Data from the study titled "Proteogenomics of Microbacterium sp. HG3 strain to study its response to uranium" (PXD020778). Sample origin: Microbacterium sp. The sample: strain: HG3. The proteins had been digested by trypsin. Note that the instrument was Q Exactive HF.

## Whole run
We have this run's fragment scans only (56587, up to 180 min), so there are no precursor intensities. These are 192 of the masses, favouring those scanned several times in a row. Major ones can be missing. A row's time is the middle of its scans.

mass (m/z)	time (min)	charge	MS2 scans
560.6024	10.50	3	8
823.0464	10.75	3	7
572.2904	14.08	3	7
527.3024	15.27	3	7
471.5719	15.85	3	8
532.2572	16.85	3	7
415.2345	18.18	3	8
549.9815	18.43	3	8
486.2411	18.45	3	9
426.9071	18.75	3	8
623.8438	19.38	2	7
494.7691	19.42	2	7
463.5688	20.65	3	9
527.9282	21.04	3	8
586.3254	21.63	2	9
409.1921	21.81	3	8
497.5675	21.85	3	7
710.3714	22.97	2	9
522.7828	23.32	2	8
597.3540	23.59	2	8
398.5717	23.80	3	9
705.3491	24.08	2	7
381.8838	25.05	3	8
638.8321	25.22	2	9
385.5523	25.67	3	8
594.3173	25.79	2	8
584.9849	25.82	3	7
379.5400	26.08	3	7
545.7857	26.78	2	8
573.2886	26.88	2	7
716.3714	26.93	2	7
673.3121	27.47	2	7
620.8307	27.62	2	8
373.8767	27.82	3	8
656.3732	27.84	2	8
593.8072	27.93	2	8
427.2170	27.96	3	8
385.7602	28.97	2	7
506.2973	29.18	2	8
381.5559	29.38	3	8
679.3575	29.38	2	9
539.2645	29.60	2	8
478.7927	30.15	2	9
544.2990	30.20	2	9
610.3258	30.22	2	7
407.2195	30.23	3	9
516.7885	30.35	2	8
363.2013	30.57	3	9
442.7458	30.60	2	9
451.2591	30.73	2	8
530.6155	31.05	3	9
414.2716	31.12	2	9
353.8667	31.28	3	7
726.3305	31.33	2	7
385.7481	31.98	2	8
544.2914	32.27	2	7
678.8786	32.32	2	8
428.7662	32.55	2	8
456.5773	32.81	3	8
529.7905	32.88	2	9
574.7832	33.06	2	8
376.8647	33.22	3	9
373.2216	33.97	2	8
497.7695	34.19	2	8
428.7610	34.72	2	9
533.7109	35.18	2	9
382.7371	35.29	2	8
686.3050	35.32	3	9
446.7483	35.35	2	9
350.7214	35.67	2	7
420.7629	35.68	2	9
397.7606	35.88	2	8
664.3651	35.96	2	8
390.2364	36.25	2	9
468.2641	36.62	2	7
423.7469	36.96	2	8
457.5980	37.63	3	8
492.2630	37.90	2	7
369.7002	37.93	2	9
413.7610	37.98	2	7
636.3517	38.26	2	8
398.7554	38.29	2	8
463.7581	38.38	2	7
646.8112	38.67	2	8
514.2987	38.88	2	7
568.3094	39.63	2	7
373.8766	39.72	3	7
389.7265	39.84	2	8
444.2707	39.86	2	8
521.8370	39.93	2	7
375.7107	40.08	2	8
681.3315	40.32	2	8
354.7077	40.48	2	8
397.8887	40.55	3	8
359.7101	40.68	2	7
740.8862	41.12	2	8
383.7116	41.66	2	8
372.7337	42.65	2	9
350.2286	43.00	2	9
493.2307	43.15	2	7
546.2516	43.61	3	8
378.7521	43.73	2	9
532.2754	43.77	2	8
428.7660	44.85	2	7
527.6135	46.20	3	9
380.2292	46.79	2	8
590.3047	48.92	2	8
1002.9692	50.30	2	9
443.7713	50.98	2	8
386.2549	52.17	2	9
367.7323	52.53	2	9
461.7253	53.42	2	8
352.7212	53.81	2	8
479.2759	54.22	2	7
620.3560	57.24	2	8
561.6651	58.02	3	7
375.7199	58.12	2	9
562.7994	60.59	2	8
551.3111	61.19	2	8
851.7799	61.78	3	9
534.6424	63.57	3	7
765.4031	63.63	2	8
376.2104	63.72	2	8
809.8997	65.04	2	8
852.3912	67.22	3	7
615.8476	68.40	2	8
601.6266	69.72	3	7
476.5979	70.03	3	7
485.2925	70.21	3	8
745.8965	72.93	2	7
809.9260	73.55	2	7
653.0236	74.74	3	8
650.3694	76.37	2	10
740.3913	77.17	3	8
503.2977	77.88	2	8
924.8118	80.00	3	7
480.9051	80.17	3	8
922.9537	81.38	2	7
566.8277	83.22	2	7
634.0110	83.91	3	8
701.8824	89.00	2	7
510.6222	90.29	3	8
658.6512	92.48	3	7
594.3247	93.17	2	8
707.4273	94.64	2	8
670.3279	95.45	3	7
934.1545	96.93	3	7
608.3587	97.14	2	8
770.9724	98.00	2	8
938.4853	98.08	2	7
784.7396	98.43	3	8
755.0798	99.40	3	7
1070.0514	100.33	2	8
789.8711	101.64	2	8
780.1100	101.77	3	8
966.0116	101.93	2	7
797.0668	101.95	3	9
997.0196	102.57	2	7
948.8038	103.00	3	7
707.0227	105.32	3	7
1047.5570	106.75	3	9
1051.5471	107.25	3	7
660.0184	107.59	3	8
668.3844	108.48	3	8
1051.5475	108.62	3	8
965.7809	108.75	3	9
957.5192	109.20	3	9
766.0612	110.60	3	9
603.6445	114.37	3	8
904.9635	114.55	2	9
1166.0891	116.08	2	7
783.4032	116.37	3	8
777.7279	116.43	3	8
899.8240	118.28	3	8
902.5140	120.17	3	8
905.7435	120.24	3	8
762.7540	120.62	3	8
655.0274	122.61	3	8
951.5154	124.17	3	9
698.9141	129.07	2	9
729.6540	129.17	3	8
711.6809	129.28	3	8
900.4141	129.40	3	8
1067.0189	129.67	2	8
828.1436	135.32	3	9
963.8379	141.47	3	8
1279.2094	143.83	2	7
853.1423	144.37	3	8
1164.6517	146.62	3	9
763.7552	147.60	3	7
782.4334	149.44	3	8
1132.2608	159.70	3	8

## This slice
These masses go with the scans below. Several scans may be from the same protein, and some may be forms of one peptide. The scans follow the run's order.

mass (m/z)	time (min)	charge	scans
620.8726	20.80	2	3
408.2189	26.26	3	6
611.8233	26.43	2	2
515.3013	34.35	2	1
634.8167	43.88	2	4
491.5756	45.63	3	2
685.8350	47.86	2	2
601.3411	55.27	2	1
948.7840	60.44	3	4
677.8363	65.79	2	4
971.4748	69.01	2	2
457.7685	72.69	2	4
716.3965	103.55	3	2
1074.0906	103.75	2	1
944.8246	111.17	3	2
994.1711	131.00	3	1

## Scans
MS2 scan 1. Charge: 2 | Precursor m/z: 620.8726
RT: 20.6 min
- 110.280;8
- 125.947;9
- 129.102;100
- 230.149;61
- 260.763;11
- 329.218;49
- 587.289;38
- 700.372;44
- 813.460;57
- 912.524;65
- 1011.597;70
Annotated peaks: y6+ (587.29); y7+ (700.37); y8+ (813.46); y9+ (912.52); y10+ (1011.60); b2+ (230.15); b3+ (329.22)
Proposed peptide: TKVVIIGSGPNR
Certainty: very likely, 90%

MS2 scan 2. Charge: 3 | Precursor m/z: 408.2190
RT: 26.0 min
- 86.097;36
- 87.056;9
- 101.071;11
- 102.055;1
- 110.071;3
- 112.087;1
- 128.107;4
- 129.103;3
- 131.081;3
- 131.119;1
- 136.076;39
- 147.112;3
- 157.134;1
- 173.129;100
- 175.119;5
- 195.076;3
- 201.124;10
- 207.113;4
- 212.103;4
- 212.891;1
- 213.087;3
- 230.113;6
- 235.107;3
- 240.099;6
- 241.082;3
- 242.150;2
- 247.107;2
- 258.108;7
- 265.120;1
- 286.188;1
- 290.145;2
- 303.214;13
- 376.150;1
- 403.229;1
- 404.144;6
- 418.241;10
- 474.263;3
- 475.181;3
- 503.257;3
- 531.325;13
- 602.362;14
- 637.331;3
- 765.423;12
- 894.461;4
Annotated peaks: y1+ (147.11); y2+ (303.21); y3+ (418.24); y4+ (531.33); y5+ (602.36); y6+ (765.42); y7+ (894.46); b2+ (201.12); y1-H2O+ (129.10); y2-NH3+ (286.19); y8-NH3++ (503.26); a2+ (173.13); int. YA-CO (207.11); int. QE-CO (230.11); int. YA (235.11); int. QE-H2O (240.10); int. LQ (242.15); int. QE (258.11); L/I immonium (86.10); Q immonium (101.07); E immonium (102.06); R-NH3 immonium (112.09); Y immonium (136.08)
Proposed peptide: SLQEYALDRK
Certainty: near certain, 99%

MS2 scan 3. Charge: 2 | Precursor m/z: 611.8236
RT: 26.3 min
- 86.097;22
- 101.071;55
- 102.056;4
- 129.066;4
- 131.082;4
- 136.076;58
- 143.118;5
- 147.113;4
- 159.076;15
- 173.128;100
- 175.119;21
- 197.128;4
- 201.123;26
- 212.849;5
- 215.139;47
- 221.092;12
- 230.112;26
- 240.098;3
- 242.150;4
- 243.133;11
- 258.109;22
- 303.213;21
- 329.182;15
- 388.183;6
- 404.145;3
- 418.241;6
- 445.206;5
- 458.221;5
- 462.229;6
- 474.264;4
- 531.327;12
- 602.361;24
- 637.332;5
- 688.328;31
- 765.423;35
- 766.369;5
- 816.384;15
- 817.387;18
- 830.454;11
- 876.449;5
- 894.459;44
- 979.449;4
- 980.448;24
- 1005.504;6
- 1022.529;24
The same neutral mass as scan 2, in a different charge state and at about the same time. Recurring here: scan 2's b2+, y1+, y2+, y3+, y4+, y5+, y6+ and y7+.
Annotated peaks: y1+ (147.11); y2+ (303.21); y3+ (418.24); y4+ (531.33); y5+ (602.36); y6+ (765.42); y7+ (894.46); y8+ (1022.53); b2+ (201.12); b3+ (329.18); b4+ (458.22); y7-H2O+ (876.45); y8-NH3+ (1005.50); a2+ (173.13); int. QE-CO (230.11); int. QE-H2O (240.10); int. LQ (242.15); int. QE (258.11); L/I immonium (86.10); Q immonium (101.07); E immonium (102.06); Y immonium (136.08)
Proposed peptide: SLQEYALDRK
Certainty: near certain, 99%
Probable second peptide in the scan: ELYGAPEASER [z=2] - y1+ (175.12); b2+ (243.13); y4+ (462.23); y6+ (688.33); y8+ (816.38); y9+ (979.45)

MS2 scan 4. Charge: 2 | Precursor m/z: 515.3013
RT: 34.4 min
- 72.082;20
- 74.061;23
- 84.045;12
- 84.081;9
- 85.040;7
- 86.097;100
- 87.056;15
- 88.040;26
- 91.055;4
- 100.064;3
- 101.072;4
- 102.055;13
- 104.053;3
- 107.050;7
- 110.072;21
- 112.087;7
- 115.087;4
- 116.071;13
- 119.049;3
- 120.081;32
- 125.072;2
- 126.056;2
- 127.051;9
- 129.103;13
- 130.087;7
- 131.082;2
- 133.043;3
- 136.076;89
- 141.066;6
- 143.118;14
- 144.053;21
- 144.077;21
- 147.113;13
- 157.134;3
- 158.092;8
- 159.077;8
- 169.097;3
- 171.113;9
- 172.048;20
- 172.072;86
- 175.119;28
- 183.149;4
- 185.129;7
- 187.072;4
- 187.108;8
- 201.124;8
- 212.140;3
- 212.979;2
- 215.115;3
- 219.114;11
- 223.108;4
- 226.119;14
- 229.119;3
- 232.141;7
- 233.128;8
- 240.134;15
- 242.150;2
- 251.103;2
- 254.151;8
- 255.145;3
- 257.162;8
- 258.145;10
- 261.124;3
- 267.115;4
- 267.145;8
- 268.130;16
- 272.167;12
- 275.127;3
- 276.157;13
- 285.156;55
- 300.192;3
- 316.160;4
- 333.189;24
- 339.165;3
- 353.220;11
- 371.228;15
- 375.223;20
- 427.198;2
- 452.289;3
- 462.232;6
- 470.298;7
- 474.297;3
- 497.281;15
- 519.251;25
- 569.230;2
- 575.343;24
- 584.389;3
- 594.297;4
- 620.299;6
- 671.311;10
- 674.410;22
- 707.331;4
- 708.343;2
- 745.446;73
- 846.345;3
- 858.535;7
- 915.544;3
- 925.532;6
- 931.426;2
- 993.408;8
Annotated peaks: y1+ (147.11); y2+ (276.16); y3+ (375.22); y4+ (474.30); y5+ (575.34); y6+ (674.41); y7+ (745.45); y8+ (858.54); y9+ (915.54); b2+ (172.07); b3+ (285.16); y1-H2O+ (129.10); y1-NH3+ (130.09); y2-H2O+ (258.15); b3-H2O+ (267.15); b3-NH3+ (268.13); b4-NH3+ (339.17); a1+ (87.06); a2+ (144.08); a3+ (257.16); int. GI-CO (143.12); int. IA-CO (157.13); int. GI (171.11); int. IA (185.13); int. VT (201.12); int. VE (229.12); int. GIA (242.15); int. VTV (300.19); int. AVTV (371.23); V immonium (72.08); T immonium (74.06); E-H2O immonium (84.05); K-NH3 immonium (84.08); L/I immonium (86.10); E immonium (102.06)
Proposed peptide: NGIAVTVVEK
Certainty: near certain, 99%

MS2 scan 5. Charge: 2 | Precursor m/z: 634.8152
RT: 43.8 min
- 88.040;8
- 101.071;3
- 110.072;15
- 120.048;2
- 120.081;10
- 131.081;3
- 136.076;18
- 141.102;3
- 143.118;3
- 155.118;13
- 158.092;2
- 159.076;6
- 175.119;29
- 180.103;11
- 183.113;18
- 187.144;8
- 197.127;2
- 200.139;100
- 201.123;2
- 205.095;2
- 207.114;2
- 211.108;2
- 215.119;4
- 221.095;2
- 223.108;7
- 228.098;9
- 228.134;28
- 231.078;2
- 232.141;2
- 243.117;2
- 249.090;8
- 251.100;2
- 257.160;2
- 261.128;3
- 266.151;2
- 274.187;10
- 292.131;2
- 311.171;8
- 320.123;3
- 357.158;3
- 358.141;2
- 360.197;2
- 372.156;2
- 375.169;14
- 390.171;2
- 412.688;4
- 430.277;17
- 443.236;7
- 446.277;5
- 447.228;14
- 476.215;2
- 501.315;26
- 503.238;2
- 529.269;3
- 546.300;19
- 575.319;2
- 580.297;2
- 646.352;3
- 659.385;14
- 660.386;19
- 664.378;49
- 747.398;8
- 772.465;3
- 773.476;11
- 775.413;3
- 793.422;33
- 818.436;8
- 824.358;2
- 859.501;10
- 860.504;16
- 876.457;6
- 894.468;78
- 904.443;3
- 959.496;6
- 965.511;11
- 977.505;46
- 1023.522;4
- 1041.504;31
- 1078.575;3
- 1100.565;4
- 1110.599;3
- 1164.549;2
Annotated peaks: y1+ (175.12); y2+ (274.19); y4+ (430.28); y5+ (501.32); y6+ (664.38); y7+ (793.42); y8+ (894.47); y9+ (1041.50); b2+ (228.13); b3+ (375.17); b4+ (476.22); y1-NH3+ (158.09); y2-NH3+ (257.16); y7-H2O+ (775.41); y8-H2O+ (876.46); y9-CH4SO+ (977.51); b2-NH3+ (211.11); b3-CH4SO+ (311.17); b3-H2O+ (357.16); b3-NH3+ (358.14); a2+ (200.14); int. M(ox)T-CO (221.10); int. M(ox)T-H2O (231.08); int. M(ox)T (249.09); int. LM(ox) (261.13); int. YAG (292.13); Y immonium (136.08)
Proposed peptide: NLM(ox)TEYAGVVR
Certainty: very likely, 90%

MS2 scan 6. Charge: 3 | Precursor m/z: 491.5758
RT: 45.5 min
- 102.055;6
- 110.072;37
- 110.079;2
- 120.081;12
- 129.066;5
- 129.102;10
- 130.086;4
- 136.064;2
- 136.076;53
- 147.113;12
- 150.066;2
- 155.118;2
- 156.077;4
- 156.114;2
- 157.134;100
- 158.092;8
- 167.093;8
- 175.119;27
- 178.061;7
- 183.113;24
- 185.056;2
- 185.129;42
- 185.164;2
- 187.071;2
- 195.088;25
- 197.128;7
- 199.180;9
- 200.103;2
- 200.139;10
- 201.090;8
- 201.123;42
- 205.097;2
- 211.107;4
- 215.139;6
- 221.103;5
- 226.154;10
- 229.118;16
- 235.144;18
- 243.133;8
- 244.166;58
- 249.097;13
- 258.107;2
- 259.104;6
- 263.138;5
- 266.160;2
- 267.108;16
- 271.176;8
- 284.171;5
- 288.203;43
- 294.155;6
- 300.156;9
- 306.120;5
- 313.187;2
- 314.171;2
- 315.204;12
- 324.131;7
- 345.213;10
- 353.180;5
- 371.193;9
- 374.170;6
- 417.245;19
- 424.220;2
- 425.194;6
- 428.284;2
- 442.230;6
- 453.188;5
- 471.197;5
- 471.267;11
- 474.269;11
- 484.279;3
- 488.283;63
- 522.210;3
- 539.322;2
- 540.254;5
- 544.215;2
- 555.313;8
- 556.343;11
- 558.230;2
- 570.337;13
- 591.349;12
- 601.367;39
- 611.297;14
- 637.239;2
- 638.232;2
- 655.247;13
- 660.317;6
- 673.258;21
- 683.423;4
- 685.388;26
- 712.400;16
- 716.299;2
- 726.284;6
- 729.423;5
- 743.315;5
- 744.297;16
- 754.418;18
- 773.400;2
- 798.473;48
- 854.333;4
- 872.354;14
Annotated peaks: y1+ (175.12); y2+ (288.20); y3+ (417.25); y4+ (488.28); y5+ (601.37); y6+ (729.42); b2+ (267.11); b3+ (324.13); b4+ (471.20); b5+ (558.23); b6+ (673.26); b7+ (744.30); b8+ (872.35); y1-NH3+ (158.09); y2-NH3+ (271.18); y6-NH3+ (712.40); b2-H2O+ (249.10); b3-H2O+ (306.12); b4-H2O+ (453.19); b6-H2O+ (655.25); b7-H2O+ (726.28); a1+ (102.06); a7+ (716.30); int. AQI (313.19); int. IAE (314.17); int. QIAE (442.23); H immonium (110.07); F immonium (120.08)
Proposed peptide: EHGFSDAQIAEIR
Certainty: long shot, 25%
Alternatives: EHGFSDAQLAELR - long shot, 25%; EHGFSDAQIAELR - long shot, 25%; EHGFSDAQLAEIR - long shot, 25%
Leucine and isoleucine cannot be told apart here.
Probable second peptide in the scan: AIIEQLAPK [z=2] - y1+ (147.11); b2+ (185.13); y2+ (244.17); y3+ (315.20); y4+ (428.28); b5+ (555.31); y5+ (556.34); y6+ (685.39); y7+ (798.47)

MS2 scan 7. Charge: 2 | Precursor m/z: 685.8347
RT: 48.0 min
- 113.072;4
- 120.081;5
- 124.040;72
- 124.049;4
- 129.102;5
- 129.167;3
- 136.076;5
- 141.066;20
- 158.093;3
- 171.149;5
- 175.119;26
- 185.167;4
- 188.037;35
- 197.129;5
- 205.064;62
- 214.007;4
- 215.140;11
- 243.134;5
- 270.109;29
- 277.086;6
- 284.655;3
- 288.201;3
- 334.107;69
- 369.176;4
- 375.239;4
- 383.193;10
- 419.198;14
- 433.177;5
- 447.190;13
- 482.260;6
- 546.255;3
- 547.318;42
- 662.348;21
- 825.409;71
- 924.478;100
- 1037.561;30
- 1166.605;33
Annotated peaks: y1+ (175.12); y2+ (288.20); y3+ (375.24); y5+ (547.32); y6+ (662.35); y7+ (825.41); y8+ (924.48); y9+ (1037.56); y10+ (1166.61); b2+ (205.06); b3+ (334.11); b4+ (447.19); b5+ (546.26); y1-NH3+ (158.09); b2-CH4SO+ (141.07); b3-CH4SO+ (270.11); b4-CH4SO+ (383.19); b5-CH4SO+ (482.26); a4+ (419.20); int. EI-CO (215.14); int. EI (243.13); int. M(ox)E (277.09); Y immonium (136.08)
Proposed peptide: GM(ox)EIVYDTASLR
Certainty: near certain, 99%

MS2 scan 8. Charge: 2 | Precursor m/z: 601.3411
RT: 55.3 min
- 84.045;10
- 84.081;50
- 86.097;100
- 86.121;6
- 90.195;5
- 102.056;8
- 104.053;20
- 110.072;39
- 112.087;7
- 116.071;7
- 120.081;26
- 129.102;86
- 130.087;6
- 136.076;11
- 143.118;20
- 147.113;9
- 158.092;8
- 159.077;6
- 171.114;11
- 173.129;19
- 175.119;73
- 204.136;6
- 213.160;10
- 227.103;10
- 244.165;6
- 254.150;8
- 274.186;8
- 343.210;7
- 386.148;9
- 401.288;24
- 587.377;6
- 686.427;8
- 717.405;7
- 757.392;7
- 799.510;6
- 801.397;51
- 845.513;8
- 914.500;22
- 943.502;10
Annotated peaks: y1+ (175.12); y3+ (401.29); y6+ (686.43); y7+ (799.51); b7+ (801.40); y1-NH3+ (158.09); b3-NH3+ (386.15); int. IG-CO (143.12); int. IG (171.11); L/I immonium (86.10); M immonium (104.05); R-NH3 immonium (112.09)
Proposed peptide: MRDIGIDIIR
Certainty: very likely, 90%

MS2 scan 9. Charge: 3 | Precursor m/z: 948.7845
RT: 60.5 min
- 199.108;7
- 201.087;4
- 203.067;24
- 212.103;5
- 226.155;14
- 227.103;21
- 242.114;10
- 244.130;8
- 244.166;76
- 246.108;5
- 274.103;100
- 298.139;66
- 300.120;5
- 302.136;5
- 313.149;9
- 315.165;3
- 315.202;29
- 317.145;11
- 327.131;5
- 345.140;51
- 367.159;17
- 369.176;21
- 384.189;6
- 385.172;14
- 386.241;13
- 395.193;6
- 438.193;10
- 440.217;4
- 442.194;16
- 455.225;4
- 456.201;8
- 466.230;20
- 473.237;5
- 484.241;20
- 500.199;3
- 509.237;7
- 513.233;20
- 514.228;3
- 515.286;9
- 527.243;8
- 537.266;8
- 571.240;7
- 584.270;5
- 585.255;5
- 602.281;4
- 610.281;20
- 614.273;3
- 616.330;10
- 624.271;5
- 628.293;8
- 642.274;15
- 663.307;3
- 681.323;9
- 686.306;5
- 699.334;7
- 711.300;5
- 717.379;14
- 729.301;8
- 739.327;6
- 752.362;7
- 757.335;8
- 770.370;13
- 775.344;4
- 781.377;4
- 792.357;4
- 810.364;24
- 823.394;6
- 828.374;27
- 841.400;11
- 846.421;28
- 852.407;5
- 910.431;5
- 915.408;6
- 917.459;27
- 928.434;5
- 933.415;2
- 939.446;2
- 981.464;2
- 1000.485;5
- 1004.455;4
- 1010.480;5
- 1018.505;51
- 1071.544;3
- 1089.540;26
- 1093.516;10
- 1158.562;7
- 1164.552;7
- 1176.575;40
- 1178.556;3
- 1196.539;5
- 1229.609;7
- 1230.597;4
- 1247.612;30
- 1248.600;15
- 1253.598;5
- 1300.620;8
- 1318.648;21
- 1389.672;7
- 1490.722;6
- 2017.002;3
Annotated peaks: y2+ (244.17); y3+ (315.20); y4+ (386.24); y5+ (515.29); y6+ (616.33); y7+ (717.38); y8+ (846.42); y9+ (917.46); y10+ (1018.51); y11+ (1089.54); y12+ (1176.58); y13+ (1247.61); y14+ (1318.65); y15+ (1389.67); y16+ (1490.72); b2+ (203.07); b3+ (274.10); b4+ (345.14); b5+ (442.19); b6+ (571.24); b7+ (642.27); b8+ (729.30); b9+ (828.37); b13+ (1196.54); y2-H2O+ (226.16); y10-H2O+ (1000.49); y12-H2O+ (1158.56); y13-H2O+ (1229.61); y13-NH3+ (1230.60); y24-NH3++ (1093.52); b4-H2O+ (327.13); b8-H2O+ (711.30); b9-H2O+ (810.36); a3+ (246.11); a4+ (317.15); int. PE-CO (199.11); int. EA (201.09); int. PE (227.10); int. ATA (244.13); int. APE (298.14); int. TAE (302.14); int. ATAA (315.17); int. AAPE (369.18); int. PEAS (385.17); int. PEASV (484.24); int. PAEASA (527.24)
Proposed peptide: SDAAPEASVPAEASATAAASATAETTEAAPK
Certainty: near certain, 99%

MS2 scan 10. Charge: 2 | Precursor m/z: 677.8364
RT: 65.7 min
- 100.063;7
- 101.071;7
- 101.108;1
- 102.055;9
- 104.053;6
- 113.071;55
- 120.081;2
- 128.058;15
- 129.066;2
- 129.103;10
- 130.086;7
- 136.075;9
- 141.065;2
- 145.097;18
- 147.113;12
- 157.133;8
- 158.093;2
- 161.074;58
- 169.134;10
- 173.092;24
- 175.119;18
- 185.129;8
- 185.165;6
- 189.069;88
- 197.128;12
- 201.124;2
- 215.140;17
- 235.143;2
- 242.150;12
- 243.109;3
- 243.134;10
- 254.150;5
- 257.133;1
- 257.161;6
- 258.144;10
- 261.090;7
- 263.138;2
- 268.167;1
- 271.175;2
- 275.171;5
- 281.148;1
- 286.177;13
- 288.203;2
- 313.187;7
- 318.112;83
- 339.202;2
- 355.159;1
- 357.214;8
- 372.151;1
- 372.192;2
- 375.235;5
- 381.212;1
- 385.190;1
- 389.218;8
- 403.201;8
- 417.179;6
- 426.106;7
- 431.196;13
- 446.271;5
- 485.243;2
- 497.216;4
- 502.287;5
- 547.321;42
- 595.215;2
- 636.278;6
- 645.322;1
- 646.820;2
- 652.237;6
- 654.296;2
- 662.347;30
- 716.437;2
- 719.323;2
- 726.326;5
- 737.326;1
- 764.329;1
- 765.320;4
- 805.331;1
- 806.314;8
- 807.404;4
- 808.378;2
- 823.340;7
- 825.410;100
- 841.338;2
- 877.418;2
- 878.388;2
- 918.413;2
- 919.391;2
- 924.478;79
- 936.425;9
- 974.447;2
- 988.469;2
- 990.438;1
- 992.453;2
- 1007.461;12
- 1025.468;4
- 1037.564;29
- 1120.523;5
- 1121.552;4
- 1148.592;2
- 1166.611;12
Against scan 7, the neutral mass is about 16.00 Da lighter. Recurring here: scan 7's y2+, y3+, y5+, y6+, y7+, y8+, y9+ and y10+. Moved by the same mass: that scan's b2+ to 189.07, b3+ to 318.11, b4+ to 431.20.
Annotated peaks: y1+ (175.12); y2+ (288.20); y3+ (375.24); y4+ (446.27); y5+ (547.32); y6+ (662.35); y7+ (825.41); y8+ (924.48); y9+ (1037.56); y10+ (1166.61); b2+ (189.07); b3+ (318.11); b4+ (431.20); y1-NH3+ (158.09); y2-NH3+ (271.18); y6-NH3+ (645.32); y7-H2O+ (807.40); y7-NH3+ (808.38); y10-H2O+ (1148.59); a2+ (161.07); a4+ (403.20); int. TA-CO (145.10); int. TA (173.09); int. SL (201.12); int. EI-CO (215.14); int. VY-CO (235.14); int. EI (243.13); int. ME (261.09); int. VY (263.14); E immonium (102.06); M immonium (104.05); Y immonium (136.08)
Proposed peptide: GMEIVYDTASLR
Certainty: near certain, 99%

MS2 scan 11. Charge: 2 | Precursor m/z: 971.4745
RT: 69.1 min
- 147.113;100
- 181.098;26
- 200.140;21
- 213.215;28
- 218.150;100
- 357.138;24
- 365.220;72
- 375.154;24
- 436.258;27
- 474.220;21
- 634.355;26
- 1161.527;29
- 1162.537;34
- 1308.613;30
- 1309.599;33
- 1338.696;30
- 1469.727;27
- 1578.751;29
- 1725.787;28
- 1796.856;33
Annotated peaks: y1+ (147.11); y2+ (218.15); y3+ (365.22); y4+ (436.26); y6+ (634.36); b4+ (375.15); b5+ (474.22); b11+ (1161.53); b12+ (1308.61); y2-H2O+ (200.14); b4-H2O+ (357.14); b11+ iso1 (1162.54)
Proposed peptide: STGEVMGIDRDFPTAFAK
Certainty: toss-up, 45%
Alternatives: STGEVMGLDRDFPTAFAK - toss-up, 45%
Leucine and isoleucine cannot be told apart here.

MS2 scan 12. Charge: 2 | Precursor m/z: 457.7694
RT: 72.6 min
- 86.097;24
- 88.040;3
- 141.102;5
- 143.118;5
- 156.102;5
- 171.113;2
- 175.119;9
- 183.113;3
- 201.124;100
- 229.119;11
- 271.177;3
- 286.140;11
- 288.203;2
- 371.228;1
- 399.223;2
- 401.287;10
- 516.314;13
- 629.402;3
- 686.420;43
Compared with scan 8, this peptide measures about 287.14 Da lighter. The peaks in common include scan 8's y1+, y3+ and y6+.
Annotated peaks: y1+ (175.12); y2+ (288.20); y3+ (401.29); y4+ (516.31); y5+ (629.40); y6+ (686.42); b2+ (229.12); b3+ (286.14); b4+ (399.22); y2-NH3+ (271.18); a1+ (88.04); a2+ (201.12); a4+ (371.23); int. IG-CO (143.12); int. IG (171.11); L/I immonium (86.10)
Proposed peptide: DIGIDIIR
Certainty: near certain, 98%

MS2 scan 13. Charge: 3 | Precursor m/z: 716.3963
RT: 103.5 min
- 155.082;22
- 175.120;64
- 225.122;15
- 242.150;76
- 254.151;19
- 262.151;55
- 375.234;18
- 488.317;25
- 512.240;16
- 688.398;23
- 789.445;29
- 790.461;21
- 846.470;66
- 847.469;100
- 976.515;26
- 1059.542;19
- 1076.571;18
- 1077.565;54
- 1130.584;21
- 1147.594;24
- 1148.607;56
Annotated peaks: y1+ (175.12); y2+ (262.15); y3+ (375.23); y4+ (488.32); y6+ (688.40); y7+ (789.45); y8+ (846.47); y10+ (1076.57); y11+ (1147.59); b2+ (242.15); y10-NH3+ (1059.54); y11-NH3+ (1130.58); b2-NH3+ (225.12)
Proposed peptide: LQQLGFTIVATEGTAEILSR
Certainty: near certain, 99%

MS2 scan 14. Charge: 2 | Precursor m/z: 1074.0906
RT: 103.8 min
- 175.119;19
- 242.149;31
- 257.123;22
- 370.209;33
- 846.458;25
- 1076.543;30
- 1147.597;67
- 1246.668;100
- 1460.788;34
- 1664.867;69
Same neutral mass as scan 13, at another charge and at about the same time. Recurring here: scan 13's b2+, y1+, y8+ and y11+.
Annotated peaks: y1+ (175.12); y8+ (846.46); y10+ (1076.54); y11+ (1147.60); y12+ (1246.67); y14+ (1460.79); y16+ (1664.87); b2+ (242.15); b3+ (370.21); int. QQ (257.12)
Proposed peptide: LQQLGFTIVATEGTAEILSR
Certainty: very likely, 90%

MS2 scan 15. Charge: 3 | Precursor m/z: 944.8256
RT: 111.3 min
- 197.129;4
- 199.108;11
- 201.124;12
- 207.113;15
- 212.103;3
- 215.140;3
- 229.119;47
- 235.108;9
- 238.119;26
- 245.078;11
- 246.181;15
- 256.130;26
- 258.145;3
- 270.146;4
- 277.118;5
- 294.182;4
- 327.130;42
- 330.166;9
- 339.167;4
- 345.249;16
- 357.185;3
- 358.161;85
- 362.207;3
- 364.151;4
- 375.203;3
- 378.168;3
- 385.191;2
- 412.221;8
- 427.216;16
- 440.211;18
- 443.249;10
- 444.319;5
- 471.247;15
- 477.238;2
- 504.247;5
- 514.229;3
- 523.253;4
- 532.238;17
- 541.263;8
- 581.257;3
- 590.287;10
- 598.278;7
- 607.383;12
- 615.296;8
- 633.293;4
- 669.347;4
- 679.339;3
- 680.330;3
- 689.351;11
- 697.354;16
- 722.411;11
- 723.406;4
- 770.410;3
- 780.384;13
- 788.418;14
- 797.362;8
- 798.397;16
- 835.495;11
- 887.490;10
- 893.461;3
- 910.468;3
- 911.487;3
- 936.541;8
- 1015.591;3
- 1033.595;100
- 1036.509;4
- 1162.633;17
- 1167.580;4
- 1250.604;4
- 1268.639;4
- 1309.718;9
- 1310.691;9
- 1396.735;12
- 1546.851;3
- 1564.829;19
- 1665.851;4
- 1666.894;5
Annotated peaks: y2+ (246.18); y3+ (345.25); y4+ (444.32); y5+ (607.38); y6+ (722.41); y7+ (835.50); y8+ (936.54); y9+ (1033.60); y10+ (1162.63); y11+ (1309.72); y12+ (1396.74); y14+ (1564.83); y17++ (911.49); b2+ (229.12); b3+ (358.16); b4+ (471.25); b7+ (797.36); b11+ (1167.58); b12+ (1268.64); y9-H2O+ (1015.59); a2+ (201.12); a3+ (330.17); a4+ (443.25); int. IT-H2O (197.13); int. TP (199.11); int. SF-CO (207.11); int. PN (212.10); int. IT (215.14); int. SF (235.11); int. PAS-H2O (238.12); int. DE (245.08); int. PAS (256.13); int. TGV (258.15); int. TPA (270.15); int. FE (277.12); int. PND (327.13); int. YVV (362.21); int. SFE (364.15); int. DYV (378.17); int. IPND (440.21); int. DYVV (477.24); int. PASFE (532.24); int. PNDIT (541.26); int. PTLDY (590.29); int. PTLDYV (689.35)
Proposed peptide: LDEIPNDITGVTPASFEPTLDYVVVK
Certainty: near certain, 99%

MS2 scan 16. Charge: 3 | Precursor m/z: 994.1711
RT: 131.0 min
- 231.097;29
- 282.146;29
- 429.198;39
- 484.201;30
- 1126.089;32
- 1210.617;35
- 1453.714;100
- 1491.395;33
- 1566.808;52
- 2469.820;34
Annotated peaks: y9+ (1210.62); y11+ (1453.71); y12+ (1566.81); y18++ (1126.09); b5-H2O+ (484.20); int. TE (231.10); int. PTTE (429.20)
Proposed peptide: DSPTTEVLLEESILGWKEYELELMR
Certainty: toss-up, 60%

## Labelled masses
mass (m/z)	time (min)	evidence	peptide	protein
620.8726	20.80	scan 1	TKVVIIGSGPNR	carB
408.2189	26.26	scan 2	SLQEYALDRK	carB
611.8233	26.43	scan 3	SLQEYALDRK	carB
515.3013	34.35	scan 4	NGIAVTVVEK	carB
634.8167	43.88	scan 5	NLM(ox)TEYAGVVR	-
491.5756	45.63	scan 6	EHGFSDAQIAEIR (I or L uncertain)	carB
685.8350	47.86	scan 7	GM(ox)EIVYDTASLR	carB
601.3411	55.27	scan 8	MRDIGIDIIR	carB
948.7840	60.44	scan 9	SDAAPEASVPAEASATAAASATAETTEAAPK	-
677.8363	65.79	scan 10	GMEIVYDTASLR	carB
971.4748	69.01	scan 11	STGEVMGIDRDFPTAFAK (I or L uncertain)	carB
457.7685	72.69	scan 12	DIGIDIIR	carB
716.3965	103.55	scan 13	LQQLGFTIVATEGTAEILSR	carB
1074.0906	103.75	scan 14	LQQLGFTIVATEGTAEILSR	carB
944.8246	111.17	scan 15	LDEIPNDITGVTPASFEPTLDYVVVK	carB
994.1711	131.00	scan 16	DSPTTEVLLEESILGWKEYELELMR (uncertain)	carB, if the peptide is right

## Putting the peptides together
- Scans 1, 2, 3, 4, 6, 7, 8, 10, 11, 12, 13, 14 and 15: 10 peptides of Carbamoyl phosphate synthase large chain (carB, A0AAJ5VEA5, Microbacterium maritypicum). These scans cover residues 264-273, 332-357, 488-500, 553-564, 721-732, 927-944, 978-1007 and 1083-1092 of its 1095 residues. Scan 16 may belong here too.